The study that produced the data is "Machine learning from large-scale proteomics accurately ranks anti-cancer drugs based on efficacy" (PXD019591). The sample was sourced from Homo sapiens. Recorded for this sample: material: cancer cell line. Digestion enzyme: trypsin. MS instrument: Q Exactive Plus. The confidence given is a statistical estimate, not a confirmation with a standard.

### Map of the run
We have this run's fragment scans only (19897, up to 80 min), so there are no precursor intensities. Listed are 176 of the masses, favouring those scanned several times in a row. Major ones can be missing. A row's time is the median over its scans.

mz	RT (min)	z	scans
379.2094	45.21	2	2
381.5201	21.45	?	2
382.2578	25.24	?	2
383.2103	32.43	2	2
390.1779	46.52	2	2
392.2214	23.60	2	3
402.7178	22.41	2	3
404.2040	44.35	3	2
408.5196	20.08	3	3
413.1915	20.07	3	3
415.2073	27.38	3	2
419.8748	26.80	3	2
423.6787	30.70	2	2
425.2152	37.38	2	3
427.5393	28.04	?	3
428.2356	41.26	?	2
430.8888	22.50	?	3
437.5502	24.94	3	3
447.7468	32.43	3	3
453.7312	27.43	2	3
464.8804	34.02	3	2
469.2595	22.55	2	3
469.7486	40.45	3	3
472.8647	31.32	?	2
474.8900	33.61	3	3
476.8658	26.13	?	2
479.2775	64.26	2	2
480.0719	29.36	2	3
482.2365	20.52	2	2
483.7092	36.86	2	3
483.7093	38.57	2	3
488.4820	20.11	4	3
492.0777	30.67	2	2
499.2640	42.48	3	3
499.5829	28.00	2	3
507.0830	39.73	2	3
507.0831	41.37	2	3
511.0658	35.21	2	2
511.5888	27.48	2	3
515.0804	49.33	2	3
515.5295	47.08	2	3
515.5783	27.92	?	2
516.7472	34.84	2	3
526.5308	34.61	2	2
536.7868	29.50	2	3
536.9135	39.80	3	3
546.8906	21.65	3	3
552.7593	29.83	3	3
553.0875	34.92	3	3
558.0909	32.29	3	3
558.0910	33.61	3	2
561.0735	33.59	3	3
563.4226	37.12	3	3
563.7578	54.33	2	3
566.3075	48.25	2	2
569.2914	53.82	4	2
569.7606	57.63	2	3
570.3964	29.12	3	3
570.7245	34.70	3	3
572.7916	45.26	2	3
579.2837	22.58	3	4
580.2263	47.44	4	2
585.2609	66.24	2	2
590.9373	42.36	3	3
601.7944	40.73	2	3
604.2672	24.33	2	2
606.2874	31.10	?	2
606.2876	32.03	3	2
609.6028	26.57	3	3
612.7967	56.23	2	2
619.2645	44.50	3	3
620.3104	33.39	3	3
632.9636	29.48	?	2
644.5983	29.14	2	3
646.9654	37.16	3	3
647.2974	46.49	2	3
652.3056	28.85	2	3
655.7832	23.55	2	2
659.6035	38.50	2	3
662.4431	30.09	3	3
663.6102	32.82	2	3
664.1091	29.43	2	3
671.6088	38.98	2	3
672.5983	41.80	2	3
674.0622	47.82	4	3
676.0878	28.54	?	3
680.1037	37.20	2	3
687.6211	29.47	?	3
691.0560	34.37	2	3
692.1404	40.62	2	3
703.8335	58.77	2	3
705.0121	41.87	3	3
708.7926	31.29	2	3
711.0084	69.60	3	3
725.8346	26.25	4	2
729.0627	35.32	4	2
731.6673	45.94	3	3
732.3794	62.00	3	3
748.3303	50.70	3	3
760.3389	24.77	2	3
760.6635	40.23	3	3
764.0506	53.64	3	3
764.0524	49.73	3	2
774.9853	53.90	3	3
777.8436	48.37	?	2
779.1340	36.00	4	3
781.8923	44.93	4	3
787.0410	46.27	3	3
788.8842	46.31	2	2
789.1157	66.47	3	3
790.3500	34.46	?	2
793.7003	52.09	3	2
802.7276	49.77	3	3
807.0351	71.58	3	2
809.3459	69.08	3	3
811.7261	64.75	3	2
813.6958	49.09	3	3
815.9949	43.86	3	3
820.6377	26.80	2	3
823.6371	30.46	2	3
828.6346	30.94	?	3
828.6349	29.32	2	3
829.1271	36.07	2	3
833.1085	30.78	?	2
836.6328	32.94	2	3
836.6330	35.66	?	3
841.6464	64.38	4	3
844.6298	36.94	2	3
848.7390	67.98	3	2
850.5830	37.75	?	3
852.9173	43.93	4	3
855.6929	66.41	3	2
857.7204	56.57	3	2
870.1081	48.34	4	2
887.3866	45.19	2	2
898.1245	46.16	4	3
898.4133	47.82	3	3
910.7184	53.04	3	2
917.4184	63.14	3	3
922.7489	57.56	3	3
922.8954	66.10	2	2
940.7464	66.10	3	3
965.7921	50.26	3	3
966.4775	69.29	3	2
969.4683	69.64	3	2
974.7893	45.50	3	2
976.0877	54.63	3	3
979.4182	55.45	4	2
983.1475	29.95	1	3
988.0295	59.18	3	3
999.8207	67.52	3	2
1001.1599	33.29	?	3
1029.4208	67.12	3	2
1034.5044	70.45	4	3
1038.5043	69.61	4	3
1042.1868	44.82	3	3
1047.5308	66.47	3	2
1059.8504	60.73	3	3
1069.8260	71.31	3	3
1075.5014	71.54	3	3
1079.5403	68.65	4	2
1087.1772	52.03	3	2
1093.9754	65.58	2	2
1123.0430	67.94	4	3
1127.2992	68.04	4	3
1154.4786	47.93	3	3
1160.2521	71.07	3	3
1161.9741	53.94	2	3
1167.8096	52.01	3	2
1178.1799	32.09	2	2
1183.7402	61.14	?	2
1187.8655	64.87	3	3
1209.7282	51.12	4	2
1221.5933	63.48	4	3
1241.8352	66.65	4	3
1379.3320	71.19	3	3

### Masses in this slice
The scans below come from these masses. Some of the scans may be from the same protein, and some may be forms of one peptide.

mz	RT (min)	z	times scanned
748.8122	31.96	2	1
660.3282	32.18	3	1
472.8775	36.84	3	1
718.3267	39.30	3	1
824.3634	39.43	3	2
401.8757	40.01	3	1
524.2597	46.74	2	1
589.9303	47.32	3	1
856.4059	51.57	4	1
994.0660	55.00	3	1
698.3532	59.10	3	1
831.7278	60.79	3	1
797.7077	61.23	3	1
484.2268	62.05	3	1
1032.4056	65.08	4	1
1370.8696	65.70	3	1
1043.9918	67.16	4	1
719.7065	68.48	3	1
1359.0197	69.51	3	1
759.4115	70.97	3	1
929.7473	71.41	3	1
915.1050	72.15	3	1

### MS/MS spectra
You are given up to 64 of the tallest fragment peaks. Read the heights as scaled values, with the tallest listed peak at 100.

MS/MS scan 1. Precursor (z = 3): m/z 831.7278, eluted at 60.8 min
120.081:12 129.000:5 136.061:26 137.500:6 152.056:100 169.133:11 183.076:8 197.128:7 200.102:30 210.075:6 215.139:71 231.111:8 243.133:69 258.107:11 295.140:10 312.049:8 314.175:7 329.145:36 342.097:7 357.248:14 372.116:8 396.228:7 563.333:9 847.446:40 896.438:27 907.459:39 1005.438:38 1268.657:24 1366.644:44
Best candidate: LEAQEMPSQLFTLGASEHS[+79.9663]PLK
Match probability: 0.80
Close rivals: LEAQEMPSQLFTLGAS[+79.9663]EHSPLK, 0.05
Fragment assignments, taking the likeliest candidate: 357.248 is y3 | 1005.438 is y9 | 1366.644 is y12 | 896.438 is y16 2+ | 243.133 is b2 | 314.175 is b3 | 563.333 is y5-H3PO4 | 907.459 is y9-H3PO4 | 1268.657 is y12-H3PO4 | 847.446 is y16-H3PO4 2+ | 215.139 is a2 | 200.102 is internal-AQ | 258.107 is internal-QE | 329.145 is internal-EAQ | 120.081 is imm(F)

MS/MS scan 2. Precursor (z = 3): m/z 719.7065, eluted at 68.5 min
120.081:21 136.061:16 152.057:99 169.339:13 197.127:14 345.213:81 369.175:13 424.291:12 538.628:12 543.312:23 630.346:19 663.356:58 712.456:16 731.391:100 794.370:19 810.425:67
Best candidate: RLS[+79.9663]LLFLGSDMITSPTPTK
Match probability: 0.90
Fragment assignments: 345.213 is y3 | 543.312 is y5 | 630.346 is y6 | 731.391 is y7 | 663.356 is b5 | 810.425 is b6 | 712.456 is b6-H3PO4 | 120.081 is imm(F)

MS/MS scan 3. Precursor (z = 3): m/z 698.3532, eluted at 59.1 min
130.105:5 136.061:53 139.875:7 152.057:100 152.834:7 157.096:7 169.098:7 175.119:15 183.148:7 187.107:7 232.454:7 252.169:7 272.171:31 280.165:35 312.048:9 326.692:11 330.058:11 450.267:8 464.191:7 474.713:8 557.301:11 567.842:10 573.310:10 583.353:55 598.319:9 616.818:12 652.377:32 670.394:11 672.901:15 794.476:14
Best candidate: VSSPLS[+79.9663]PLSPGIKS[+79.9663]PTIPR
Match probability: 0.45
Close rivals: VSS[+79.9663]PLSPLSPGIKS[+79.9663]PTIPR, 0.30
Fragment assignments, taking the likeliest candidate: 175.119 is y1 | 272.171 is y2 | 583.353 is y5 | 573.310 is y10 2+ | 616.818 is y11 2+ | 187.107 is b2 | 652.377 is y6-H3PO4 | 326.692 is y6-H3PO4 2+ | 567.842 is y11-H3PO4 2+ | 672.901 is y13-H3PO4 2+ | 169.098 is b2-H2O

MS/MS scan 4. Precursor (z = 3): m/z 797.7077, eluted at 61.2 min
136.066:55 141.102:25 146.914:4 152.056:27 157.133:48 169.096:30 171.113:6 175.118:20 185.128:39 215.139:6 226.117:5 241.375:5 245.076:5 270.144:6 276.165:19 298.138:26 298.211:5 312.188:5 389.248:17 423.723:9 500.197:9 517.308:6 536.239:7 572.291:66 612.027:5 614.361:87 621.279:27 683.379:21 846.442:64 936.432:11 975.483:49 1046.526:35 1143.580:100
Best candidate: AILGSYDSELTPAEYS[+79.9663]PQLTR
Match probability: 0.99
Fragment assignments: 175.118 is y1 | 276.165 is y2 | 389.248 is y3 | 517.308 is y4 | 614.361 is y5 | 621.279 is y10 2+ | 185.128 is b2 | 298.211 is b3 | 936.432 is b9 | 683.379 is y6-H3PO4 | 846.442 is y7-H3PO4 | 423.723 is y7-H3PO4 2+ | 975.483 is y8-H3PO4 | 1046.526 is y9-H3PO4 | 1143.580 is y10-H3PO4 | 572.291 is y10-H3PO4 2+ | 157.133 is a2 | 141.102 is internal-PA-CO | 169.096 is internal-PA | 171.113 is internal-LG | 215.139 is internal-LT | 226.117 is internal-PQ | 270.144 is internal-TPA | 298.138 is internal-PAE | 312.188 is internal-LTP

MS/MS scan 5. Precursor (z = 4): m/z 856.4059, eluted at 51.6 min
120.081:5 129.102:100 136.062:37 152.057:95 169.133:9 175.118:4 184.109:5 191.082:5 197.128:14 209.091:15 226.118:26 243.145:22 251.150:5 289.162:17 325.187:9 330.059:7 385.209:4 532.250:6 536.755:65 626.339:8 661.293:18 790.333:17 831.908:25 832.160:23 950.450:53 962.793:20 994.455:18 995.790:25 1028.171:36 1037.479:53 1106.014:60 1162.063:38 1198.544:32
Best candidate: KNPVTSSTSVLHSSPLNVFMGS[+79.9663]PGKEENENR
Match probability: 0.90
Fragment assignments: 175.118 is y1 | 289.162 is y2 | 532.250 is y4 | 661.293 is y5 | 790.333 is y6 | 536.755 is y9 2+ | 243.145 is b2 | 626.339 is b12 2+ | 1198.544 is y11-H3PO4 | 950.450 is y17-H3PO4 2+ | 1037.479 is y19-H3PO4 2+ | 1106.014 is y20-H3PO4 2+ | 226.118 is b2-NH3 | 831.908 is parent-H3PO4 4+ | 169.133 is internal-PV-CO | 197.128 is internal-PV | 251.150 is internal-LH | 325.187 is internal-PLN | 385.209 is internal-PVTS | 120.081 is imm(F) | 832.160 is parent-H3PO4 4+ 13C

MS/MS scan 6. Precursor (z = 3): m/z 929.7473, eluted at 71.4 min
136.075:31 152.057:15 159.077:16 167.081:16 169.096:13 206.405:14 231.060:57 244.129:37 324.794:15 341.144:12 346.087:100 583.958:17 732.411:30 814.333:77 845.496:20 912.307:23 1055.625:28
Best candidate: DDDYPGSYS[+79.9663]PQDPSAGPLLTEELIK
Match probability: 0.25
Close rivals: DDDYPGSYSPQDPS[+79.9663]AGPLLTEELIK, 0.15; DDDYPGSY[+79.9663]SPQDPSAGPLLTEELIK, 0.15
Fragment assignments, taking the likeliest candidate: 732.411 is y6 | 845.496 is y7 | 1055.625 is y9 | 231.060 is b2 | 346.087 is b3 | 159.077 is internal-SA | 341.144 is internal-PQD | 136.075 is imm(Y)

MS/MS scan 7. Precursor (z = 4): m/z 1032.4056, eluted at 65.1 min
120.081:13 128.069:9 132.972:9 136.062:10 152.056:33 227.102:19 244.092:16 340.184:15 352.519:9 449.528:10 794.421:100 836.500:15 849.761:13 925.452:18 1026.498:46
Best candidate: DQC[+57.0215]C[+57.0215]S[+79.9663]GKGDM[+15.9949]SDEDDENEFFDAPEIITMPENLGHK
Match probability: 0.30
Close rivals: DQC[+57.0215]C[+57.0215]SGKGDM[+15.9949]S[+79.9663]DEDDENEFFDAPEIITMPENLGHK, 0.30
Fragment assignments, taking the likeliest candidate: 794.421 is y7 | 925.452 is y8 | 1026.498 is y9 | 244.092 is b2 | 340.184 is y6-H2O 2+ | 849.761 is b15-H3PO4 2+ | 227.102 is internal-PE | 120.081 is imm(F)

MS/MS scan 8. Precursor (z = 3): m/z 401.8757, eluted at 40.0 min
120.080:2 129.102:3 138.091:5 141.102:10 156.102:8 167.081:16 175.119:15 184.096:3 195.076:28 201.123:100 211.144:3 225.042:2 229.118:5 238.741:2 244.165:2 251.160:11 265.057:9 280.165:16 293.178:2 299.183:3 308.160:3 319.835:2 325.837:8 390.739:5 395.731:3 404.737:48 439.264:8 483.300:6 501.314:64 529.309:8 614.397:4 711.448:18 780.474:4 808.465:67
Best candidate: DLPS[+79.9663]PLPTKR
Match probability: 0.99
Fragment assignments: 175.119 is y1 | 501.314 is y4 | 251.160 is y4 2+ | 614.397 is y5 | 711.448 is y6 | 325.837 is y8 3+ | 229.118 is b2 | 483.300 is y4-H2O | 780.474 is y7-H3PO4 | 390.739 is y7-H3PO4 2+ | 439.264 is y8-H3PO4 2+ | 308.160 is b3-H2O | 201.123 is a2 | 211.144 is internal-LP | 265.057 is internal-PS[+79.9663]

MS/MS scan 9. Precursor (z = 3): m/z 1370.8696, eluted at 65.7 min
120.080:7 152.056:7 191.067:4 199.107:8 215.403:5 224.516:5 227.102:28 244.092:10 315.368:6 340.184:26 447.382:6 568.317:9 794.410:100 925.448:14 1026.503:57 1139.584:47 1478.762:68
Best candidate: DQC[+57.0215]C[+57.0215]S[+79.9663]GKGDMSDEDDENEFFDAPEIITMPENLGHK
Match probability: 0.30
Close rivals: DQC[+57.0215]C[+57.0215]SGKGDMS[+79.9663]DEDDENEFFDAPEIITMPENLGHK, 0.30
Fragment assignments, taking the likeliest candidate: 568.317 is y5 | 794.410 is y7 | 925.448 is y8 | 1026.503 is y9 | 1139.584 is y10 | 1478.762 is y13 | 244.092 is b2 | 199.107 is internal-PE-CO | 227.102 is internal-PE | 340.184 is internal-PEI | 120.080 is imm(F)

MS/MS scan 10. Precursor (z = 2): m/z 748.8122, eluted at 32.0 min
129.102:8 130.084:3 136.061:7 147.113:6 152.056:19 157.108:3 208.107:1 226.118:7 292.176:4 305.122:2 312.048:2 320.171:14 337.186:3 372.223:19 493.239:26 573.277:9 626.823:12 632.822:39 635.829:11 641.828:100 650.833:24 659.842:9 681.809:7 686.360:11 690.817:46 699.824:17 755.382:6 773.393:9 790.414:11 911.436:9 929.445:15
Best candidate: RYPSS[+79.9663]ISSS[+79.9663]PQK
Match probability: 0.40
Close rivals: RYPS[+79.9663]SISSS[+79.9663]PQK, 0.25; RYPSS[+79.9663]ISS[+79.9663]SPQK, 0.10; RYPSSIS[+79.9663]SS[+79.9663]PQK, 0.10
Fragment assignments, taking the likeliest candidate: 147.113 is y1 | 372.223 is y3 | 320.171 is b2 | 129.102 is y1-H2O | 130.084 is y1-NH3 | 573.277 is b5-H3PO4 | 686.360 is b6-H3PO4 | 773.393 is b7-H3PO4 | 292.176 is a2 | 699.824 is parent-H3PO4 2+

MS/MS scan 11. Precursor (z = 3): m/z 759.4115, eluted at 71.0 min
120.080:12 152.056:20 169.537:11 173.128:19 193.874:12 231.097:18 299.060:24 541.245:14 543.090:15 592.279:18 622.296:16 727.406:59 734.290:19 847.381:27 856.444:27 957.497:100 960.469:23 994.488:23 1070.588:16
Best candidate: VLFM[+15.9949]TTAVDLVITEVQEPVR
Match probability: 0.90
Fragment assignments: 727.406 is y6 | 856.444 is y7 | 957.497 is y8 | 1070.588 is y9 | 994.488 is b9 | 231.097 is internal-TE | 120.080 is imm(F)

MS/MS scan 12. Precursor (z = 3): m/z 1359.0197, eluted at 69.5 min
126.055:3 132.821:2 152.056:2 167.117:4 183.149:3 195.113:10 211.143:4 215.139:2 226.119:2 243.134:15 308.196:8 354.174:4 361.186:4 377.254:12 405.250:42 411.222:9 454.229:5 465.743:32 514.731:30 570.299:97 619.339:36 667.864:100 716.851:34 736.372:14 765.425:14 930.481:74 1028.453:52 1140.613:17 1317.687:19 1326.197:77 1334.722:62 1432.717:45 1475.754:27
Best candidate: LEVSVDGLTLSPDPEERPGAEGAPLLPPPLPPPS[+79.9663]PPGSGR
Match probability: 0.60
Fragment assignments: 570.299 is y6 | 1028.453 is y10 | 514.731 is y10 2+ | 716.851 is y14 2+ | 243.134 is b2 | 736.372 is y8-H3PO4 | 930.481 is y10-H3PO4 | 465.743 is y10-H3PO4 2+ | 1140.613 is y12-H3PO4 | 619.339 is y13-H3PO4 2+ | 1334.722 is y14-H3PO4 | 667.864 is y14-H3PO4 2+ | 1326.197 is y27-H3PO4 2+ | 1475.754 is y30-H3PO4 2+ | 411.222 is b4-H2O | 215.139 is a2 | 167.117 is internal-PP-CO | 183.149 is internal-PL-CO | 195.113 is internal-PP | 211.143 is internal-PL | 226.119 is internal-PGA | 308.196 is internal-LPP | 405.250 is internal-LPPP

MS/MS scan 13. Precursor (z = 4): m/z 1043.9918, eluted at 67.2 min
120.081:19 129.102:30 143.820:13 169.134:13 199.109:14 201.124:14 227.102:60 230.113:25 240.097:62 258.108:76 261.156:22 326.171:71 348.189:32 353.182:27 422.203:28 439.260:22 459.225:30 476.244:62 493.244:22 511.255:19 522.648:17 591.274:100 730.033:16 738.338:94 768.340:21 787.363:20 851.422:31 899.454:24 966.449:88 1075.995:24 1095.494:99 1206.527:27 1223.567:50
Best candidate: EQLSAQELM[+15.9949]ESGLQIQKS[+79.9663]PEPEVLSTQEDLFDQSNK at M+1
Match probability: 0.65
Close rivals: EQLSAQELM[+15.9949]ES[+79.9663]GLQIQKSPEPEVLSTQEDLFDQSNK at M+1, 0.15
Fragment assignments, taking the likeliest candidate: 261.156 is y2 | 348.189 is y3 | 476.244 is y4 | 591.274 is y5 | 738.338 is y6 | 851.422 is y7 | 966.449 is y8 | 1095.494 is y9 | 1223.567 is y10 | 258.108 is b2 | 899.454 is b8 | 129.102 is y1-H2O | 459.225 is y4-NH3 | 1206.527 is y10-NH3 | 240.097 is b2-H2O | 353.182 is b3-H2O | 511.255 is b5-H2O | 768.340 is b7-H2O | 230.113 is a2 | 199.109 is internal-PE-CO | 201.124 is internal-LS | 227.102 is internal-PE | 326.171 is internal-PEV | 120.081 is imm(F)

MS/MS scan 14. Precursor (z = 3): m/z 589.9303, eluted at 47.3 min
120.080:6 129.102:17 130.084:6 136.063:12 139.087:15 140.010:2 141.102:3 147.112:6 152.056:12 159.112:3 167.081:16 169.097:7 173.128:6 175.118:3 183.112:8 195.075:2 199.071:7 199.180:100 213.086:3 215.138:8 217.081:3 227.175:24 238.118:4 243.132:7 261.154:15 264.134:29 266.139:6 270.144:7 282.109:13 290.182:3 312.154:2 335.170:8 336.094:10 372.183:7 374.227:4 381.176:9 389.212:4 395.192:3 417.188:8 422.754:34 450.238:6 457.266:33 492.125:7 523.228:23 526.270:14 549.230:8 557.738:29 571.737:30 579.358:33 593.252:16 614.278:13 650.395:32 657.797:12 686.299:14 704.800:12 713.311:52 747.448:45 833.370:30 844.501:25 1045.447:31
Best candidate: LIESLS[+79.9663]PDFC[+57.0215]HQNK
Match probability: 0.99
Fragment assignments: 147.112 is y1 | 261.154 is y2 | 389.212 is y3 | 526.270 is y4 | 686.299 is y5 | 833.370 is y6 | 417.188 is y6 2+ | 1045.447 is y8 | 523.228 is y8 2+ | 227.175 is b2 | 129.102 is y1-H2O | 130.084 is y1-NH3 | 372.183 is y3-NH3 | 557.738 is y9-H3PO4 2+ | 614.278 is y10-H3PO4 2+ | 657.797 is y11-H3PO4 2+ | 199.180 is a2 | 120.080 is imm(F)

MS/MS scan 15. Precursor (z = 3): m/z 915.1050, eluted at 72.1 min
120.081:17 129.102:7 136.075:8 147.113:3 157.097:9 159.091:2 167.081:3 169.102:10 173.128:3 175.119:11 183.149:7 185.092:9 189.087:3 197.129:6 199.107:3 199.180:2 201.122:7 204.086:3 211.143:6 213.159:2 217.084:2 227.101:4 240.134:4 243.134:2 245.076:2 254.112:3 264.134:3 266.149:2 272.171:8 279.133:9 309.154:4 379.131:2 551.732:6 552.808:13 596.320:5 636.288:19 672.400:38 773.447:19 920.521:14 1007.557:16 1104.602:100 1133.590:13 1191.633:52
Best candidate: GNSSS[+79.9663]PAPAASITSMLSPSFTPTSVIR
Match probability: 0.45
Close rivals: GNSS[+79.9663]SPAPAASITSMLSPSFTPTSVIR, 0.10; GNSSSPAPAASITS[+79.9663]MLSPSFTPTSVIR, 0.10; GNS[+79.9663]SSPAPAASITSMLSPSFTPTSVIR, 0.10
Fragment assignments, taking the likeliest candidate: 175.119 is y1 | 672.400 is y6 | 773.447 is y7 | 920.521 is y8 | 1007.557 is y9 | 1104.602 is y10 | 552.808 is y10 2+ | 1191.633 is y11 | 596.320 is y11 2+ | 157.097 is internal-SP-CO | 167.081 is internal-SP-H2O | 173.128 is internal-SI-CO | 185.092 is internal-SP | 189.087 is internal-TS | 199.107 is internal-TP | 201.122 is internal-SI | 213.159 is internal-VI | 240.134 is internal-APA | 266.149 is internal-PAP | 120.081 is imm(F)

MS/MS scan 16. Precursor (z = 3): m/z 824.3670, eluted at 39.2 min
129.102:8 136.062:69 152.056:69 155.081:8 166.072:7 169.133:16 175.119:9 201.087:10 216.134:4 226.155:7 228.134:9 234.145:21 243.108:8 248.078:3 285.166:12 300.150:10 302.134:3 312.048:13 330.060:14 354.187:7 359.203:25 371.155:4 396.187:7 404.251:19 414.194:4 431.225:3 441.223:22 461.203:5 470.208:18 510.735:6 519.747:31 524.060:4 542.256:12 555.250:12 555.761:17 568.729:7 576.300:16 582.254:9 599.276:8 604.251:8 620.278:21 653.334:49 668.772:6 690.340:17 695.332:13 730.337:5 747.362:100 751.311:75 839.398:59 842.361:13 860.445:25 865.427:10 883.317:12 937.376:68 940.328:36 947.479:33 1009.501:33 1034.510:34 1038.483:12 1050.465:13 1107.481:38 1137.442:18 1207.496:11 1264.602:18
Best candidate: RQSS[+79.9663]PSC[+57.0215]GPVAETSSIGNGDGISK
Match probability: 0.60
Close rivals: RQS[+79.9663]SPSC[+57.0215]GPVAETSSIGNGDGISK, 0.30; RQSSPS[+79.9663]C[+57.0215]GPVAETSSIGNGDGISK, 0.05
Fragment assignments, taking the likeliest candidate: 234.145 is y2 | 404.251 is y4 | 576.300 is y6 | 690.340 is y7 | 747.362 is y8 | 860.445 is y9 | 947.479 is y10 | 1034.510 is y11 | 1264.602 is y13 | 285.166 is b2 | 883.317 is b7 | 940.328 is b8 | 568.729 is b10 2+ | 1207.496 is b11 | 604.251 is b11 2+ | 668.772 is b12 2+ | 129.102 is y1-H2O | 216.134 is y2-H2O | 730.337 is y8-NH3 | 354.187 is b3-H2O | 441.223 is b4-H3PO4 | 842.361 is b8-H3PO4 | 470.208 is b9-H3PO4 2+ | 1038.483 is b10-H3PO4 | 519.747 is b10-H3PO4 2+ | 155.081 is internal-GP | 201.087 is internal-AE | 302.134 is internal-AET

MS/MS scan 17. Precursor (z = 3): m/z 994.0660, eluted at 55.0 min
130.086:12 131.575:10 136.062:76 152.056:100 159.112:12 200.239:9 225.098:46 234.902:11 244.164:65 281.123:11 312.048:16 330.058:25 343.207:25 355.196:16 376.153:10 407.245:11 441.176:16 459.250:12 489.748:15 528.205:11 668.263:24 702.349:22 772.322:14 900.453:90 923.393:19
Best candidate: SHSESAS[+79.9663]PS[+79.9663]ALSSSPNNLS[+79.9663]PTGWSQPK
Match probability: 0.60
Close rivals: SHSESAS[+79.9663]PS[+79.9663]ALSSS[+79.9663]PNNLSPTGWSQPK, 0.15
Fragment assignments, taking the likeliest candidate: 244.164 is y2 | 459.250 is y4 | 702.349 is y6 | 900.453 is y8 | 225.098 is b2 | 441.176 is b4 | 528.205 is b5 | 130.086 is y1-NH3 | 355.196 is y3-NH3 | 668.263 is b7-H3PO4

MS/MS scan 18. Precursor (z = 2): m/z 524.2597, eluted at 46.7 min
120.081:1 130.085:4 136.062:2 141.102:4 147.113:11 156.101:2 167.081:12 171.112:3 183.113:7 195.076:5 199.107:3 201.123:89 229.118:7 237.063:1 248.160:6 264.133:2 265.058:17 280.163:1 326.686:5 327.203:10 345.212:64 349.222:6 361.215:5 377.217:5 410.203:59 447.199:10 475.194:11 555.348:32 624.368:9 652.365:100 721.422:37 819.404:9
Against scan 8, this peptide measures about 156.10 Da lighter. Recurring here: scan 8's b2. Shifted by that mass: that scan's y4 to 345.212 (y3 here), y6 to 555.348 (y5 here).
Best candidate: DLPS[+79.9663]PLPTK
Match probability: 0.99
Fragment assignments: 147.113 is y1 | 248.160 is y2 | 345.212 is y3 | 555.348 is y5 | 819.404 is y7 | 410.203 is y7 2+ | 229.118 is b2 | 130.085 is y1-NH3 | 327.203 is y3-H2O | 624.368 is y6-H3PO4 | 721.422 is y7-H3PO4 | 361.215 is y7-H3PO4 2+ | 201.123 is a2 | 171.112 is internal-PT-CO | 199.107 is internal-PT | 237.063 is internal-PS[+79.9663]-CO | 265.058 is internal-PS[+79.9663] | 475.194 is internal-LPS[+79.9663]P

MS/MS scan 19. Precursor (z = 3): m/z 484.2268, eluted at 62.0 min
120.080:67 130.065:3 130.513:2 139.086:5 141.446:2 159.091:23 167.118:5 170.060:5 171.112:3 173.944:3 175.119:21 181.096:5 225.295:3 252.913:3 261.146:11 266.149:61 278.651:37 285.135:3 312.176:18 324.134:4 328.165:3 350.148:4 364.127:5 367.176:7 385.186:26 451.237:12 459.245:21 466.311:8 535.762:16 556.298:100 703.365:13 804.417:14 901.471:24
Best candidate: S[+79.9663]PVWPTFPFHR
Match probability: 0.99
Fragment assignments: 175.119 is y1 | 312.176 is y2 | 459.245 is y3 | 556.298 is y4 | 278.651 is y4 2+ | 703.365 is y5 | 804.417 is y6 | 901.471 is y7 | 451.237 is y7 2+ | 364.127 is b3 | 535.762 is y8-NH3 2+ | 266.149 is b3-H3PO4 | 285.135 is internal-FH | 367.176 is internal-WPT-H2O | 385.186 is internal-WPT | 120.080 is imm(F) | 159.091 is imm(W)

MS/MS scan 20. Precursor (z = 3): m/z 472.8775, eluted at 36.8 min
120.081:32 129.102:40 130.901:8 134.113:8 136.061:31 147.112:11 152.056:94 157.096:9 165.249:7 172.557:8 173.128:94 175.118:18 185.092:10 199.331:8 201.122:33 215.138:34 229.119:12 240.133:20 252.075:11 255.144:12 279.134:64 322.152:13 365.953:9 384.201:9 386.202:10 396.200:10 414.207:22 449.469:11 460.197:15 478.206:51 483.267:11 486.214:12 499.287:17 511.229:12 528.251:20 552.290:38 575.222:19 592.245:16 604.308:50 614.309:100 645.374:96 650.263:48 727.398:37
Best candidate: KQELDLNSS[+79.9663]M[+15.9949]R
Match probability: 0.65
Close rivals: KQELDLNS[+79.9663]SM[+15.9949]R, 0.30
Fragment assignments, taking the likeliest candidate: 175.118 is y1 | 322.152 is y2 | 386.202 is b3 | 499.287 is b4 | 614.309 is b5 | 727.398 is b6 | 478.206 is y4-H3PO4 | 592.245 is y5-H3PO4 | 240.133 is b2-NH3 | 120.081 is b2-H2O 2+ | 185.092 is b3-NH3 2+ | 486.214 is internal-QELD

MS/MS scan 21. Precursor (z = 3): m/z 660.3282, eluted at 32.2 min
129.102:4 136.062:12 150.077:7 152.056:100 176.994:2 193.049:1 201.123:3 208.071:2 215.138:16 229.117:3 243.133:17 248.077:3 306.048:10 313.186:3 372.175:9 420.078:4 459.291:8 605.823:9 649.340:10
Best candidate: IEEVLSPEGSPSKS[+79.9663]PSKK
Match probability: 0.45
Close rivals: IEEVLSPEGS[+79.9663]PSKSPSKK, 0.25; IEEVLSPEGSPS[+79.9663]KSPSKK, 0.10
Fragment assignments, taking the likeliest candidate: 459.291 is y4 | 243.133 is b2 | 372.175 is b3 | 129.102 is y1-H2O | 605.823 is y12-H3PO4 2+ | 649.340 is y13-H3PO4 2+ | 215.138 is a2 | 313.186 is internal-PSK

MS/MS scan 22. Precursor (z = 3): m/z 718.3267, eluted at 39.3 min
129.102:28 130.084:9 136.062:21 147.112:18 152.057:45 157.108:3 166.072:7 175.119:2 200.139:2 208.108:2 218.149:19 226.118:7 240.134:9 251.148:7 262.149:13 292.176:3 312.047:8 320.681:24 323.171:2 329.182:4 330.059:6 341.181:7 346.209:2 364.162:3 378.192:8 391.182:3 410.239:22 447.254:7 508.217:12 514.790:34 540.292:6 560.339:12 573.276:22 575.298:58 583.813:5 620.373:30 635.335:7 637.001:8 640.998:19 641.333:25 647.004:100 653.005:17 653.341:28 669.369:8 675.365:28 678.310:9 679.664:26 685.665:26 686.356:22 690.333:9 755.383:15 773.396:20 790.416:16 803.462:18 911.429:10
Best candidate: RYPSS[+79.9663]ISSS[+79.9663]PQKDLTQAK
Match probability: 0.45
Close rivals: RYPS[+79.9663]SISSS[+79.9663]PQKDLTQAK, 0.25; RYPSSIS[+79.9663]SS[+79.9663]PQKDLTQAK, 0.10; RYPSS[+79.9663]ISS[+79.9663]SPQKDLTQAK, 0.05
Fragment assignments, taking the likeliest candidate: 147.112 is y1 | 218.149 is y2 | 346.209 is y3 | 447.254 is y4 | 560.339 is y5 | 675.365 is y6 | 803.462 is y7 | 514.790 is y9 2+ | 129.102 is y1-H2O | 130.084 is y1-NH3 | 200.139 is y2-H2O | 329.182 is y3-NH3 | 573.276 is b5-H3PO4 | 686.356 is b6-H3PO4 | 773.396 is b7-H3PO4 | 292.176 is a2 | 685.665 is parent-H3PO4 3+

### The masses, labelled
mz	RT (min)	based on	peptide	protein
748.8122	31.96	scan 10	RYPSS[+79.9663]ISSS[+79.9663]PQK (site uncertain)	UBAP2L
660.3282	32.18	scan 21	IEEVLSPEGSPSKS[+79.9663]PSKK (site uncertain)	ADD3
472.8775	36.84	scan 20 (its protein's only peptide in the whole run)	KQELDLNSS[+79.9663]M[+15.9949]R (site uncertain)	PALS1 (rests on one peptide)
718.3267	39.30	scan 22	RYPSS[+79.9663]ISSS[+79.9663]PQKDLTQAK (site uncertain)	UBAP2L
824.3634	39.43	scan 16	RQSS[+79.9663]PSC[+57.0215]GPVAETSSIGNGDGISK (site uncertain)	MAP4K5
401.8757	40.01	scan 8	DLPS[+79.9663]PLPTKR	CSDC2
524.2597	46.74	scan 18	DLPS[+79.9663]PLPTK	CSDC2
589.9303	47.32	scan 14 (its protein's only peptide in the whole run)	LIESLS[+79.9663]PDFC[+57.0215]HQNK	WDCP (rests on one peptide)
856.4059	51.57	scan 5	KNPVTSSTSVLHSSPLNVFMGS[+79.9663]PGKEENENR	NEDD1
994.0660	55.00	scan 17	SHSESAS[+79.9663]PS[+79.9663]ALSSSPNNLS[+79.9663]PTGWSQPK (uncertain)	RAF1, if the peptide is right
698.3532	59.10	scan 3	VSSPLS[+79.9663]PLSPGIKS[+79.9663]PTIPR (only a guess)	CTTNBP2NL, if the peptide is right
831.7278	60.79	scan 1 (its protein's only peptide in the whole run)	LEAQEMPSQLFTLGASEHS[+79.9663]PLK (site uncertain)	NECTIN2 (rests on one peptide)
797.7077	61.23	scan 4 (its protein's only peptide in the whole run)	AILGSYDSELTPAEYS[+79.9663]PQLTR	MAD1L1 (rests on one peptide)
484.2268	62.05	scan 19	S[+79.9663]PVWPTFPFHR	CSDC2
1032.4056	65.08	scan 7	DQC[+57.0215]C[+57.0215]S[+79.9663]GKGDM[+15.9949]SDEDDENEFFDAPEIITMPENLGHK (only a guess)	OSBP, if the peptide is right
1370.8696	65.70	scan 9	DQC[+57.0215]C[+57.0215]S[+79.9663]GKGDMSDEDDENEFFDAPEIITMPENLGHK (only a guess)	OSBP, if the peptide is right
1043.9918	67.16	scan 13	EQLSAQELM[+15.9949]ESGLQIQKS[+79.9663]PEPEVLSTQEDLFDQSNK at M+1 (uncertain)	TP53BP1, if the peptide is right
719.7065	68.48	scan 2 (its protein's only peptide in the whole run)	RLS[+79.9663]LLFLGSDMITSPTPTK	RGL1 (rests on one peptide)
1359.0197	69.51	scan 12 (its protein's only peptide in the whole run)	LEVSVDGLTLSPDPEERPGAEGAPLLPPPLPPPS[+79.9663]PPGSGR (uncertain)	ACBD3, if the peptide is right (rests on one peptide)
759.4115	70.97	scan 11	VLFM[+15.9949]TTAVDLVITEVQEPVR	RABGAP1
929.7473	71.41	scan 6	DDDYPGSYS[+79.9663]PQDPSAGPLLTEELIK (only a guess)	RPRD1B, if the peptide is right
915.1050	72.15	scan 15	GNSSS[+79.9663]PAPAASITSMLSPSFTPTSVIR (only a guess)	EIF4ENIF1, if the peptide is right

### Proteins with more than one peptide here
- Scans 8, 18 and 19: 3 peptides of Cold shock domain-containing protein C2 (CSDC2, Q9Y534). These scans cover residues 19-29 and 44-53 of its 153 residues.
- Scans 10 and 22: 2 peptides of Ubiquitin-associated protein 2-like (UBAP2L, Q14157). These scans cover residues 601-618 of its 1087 residues.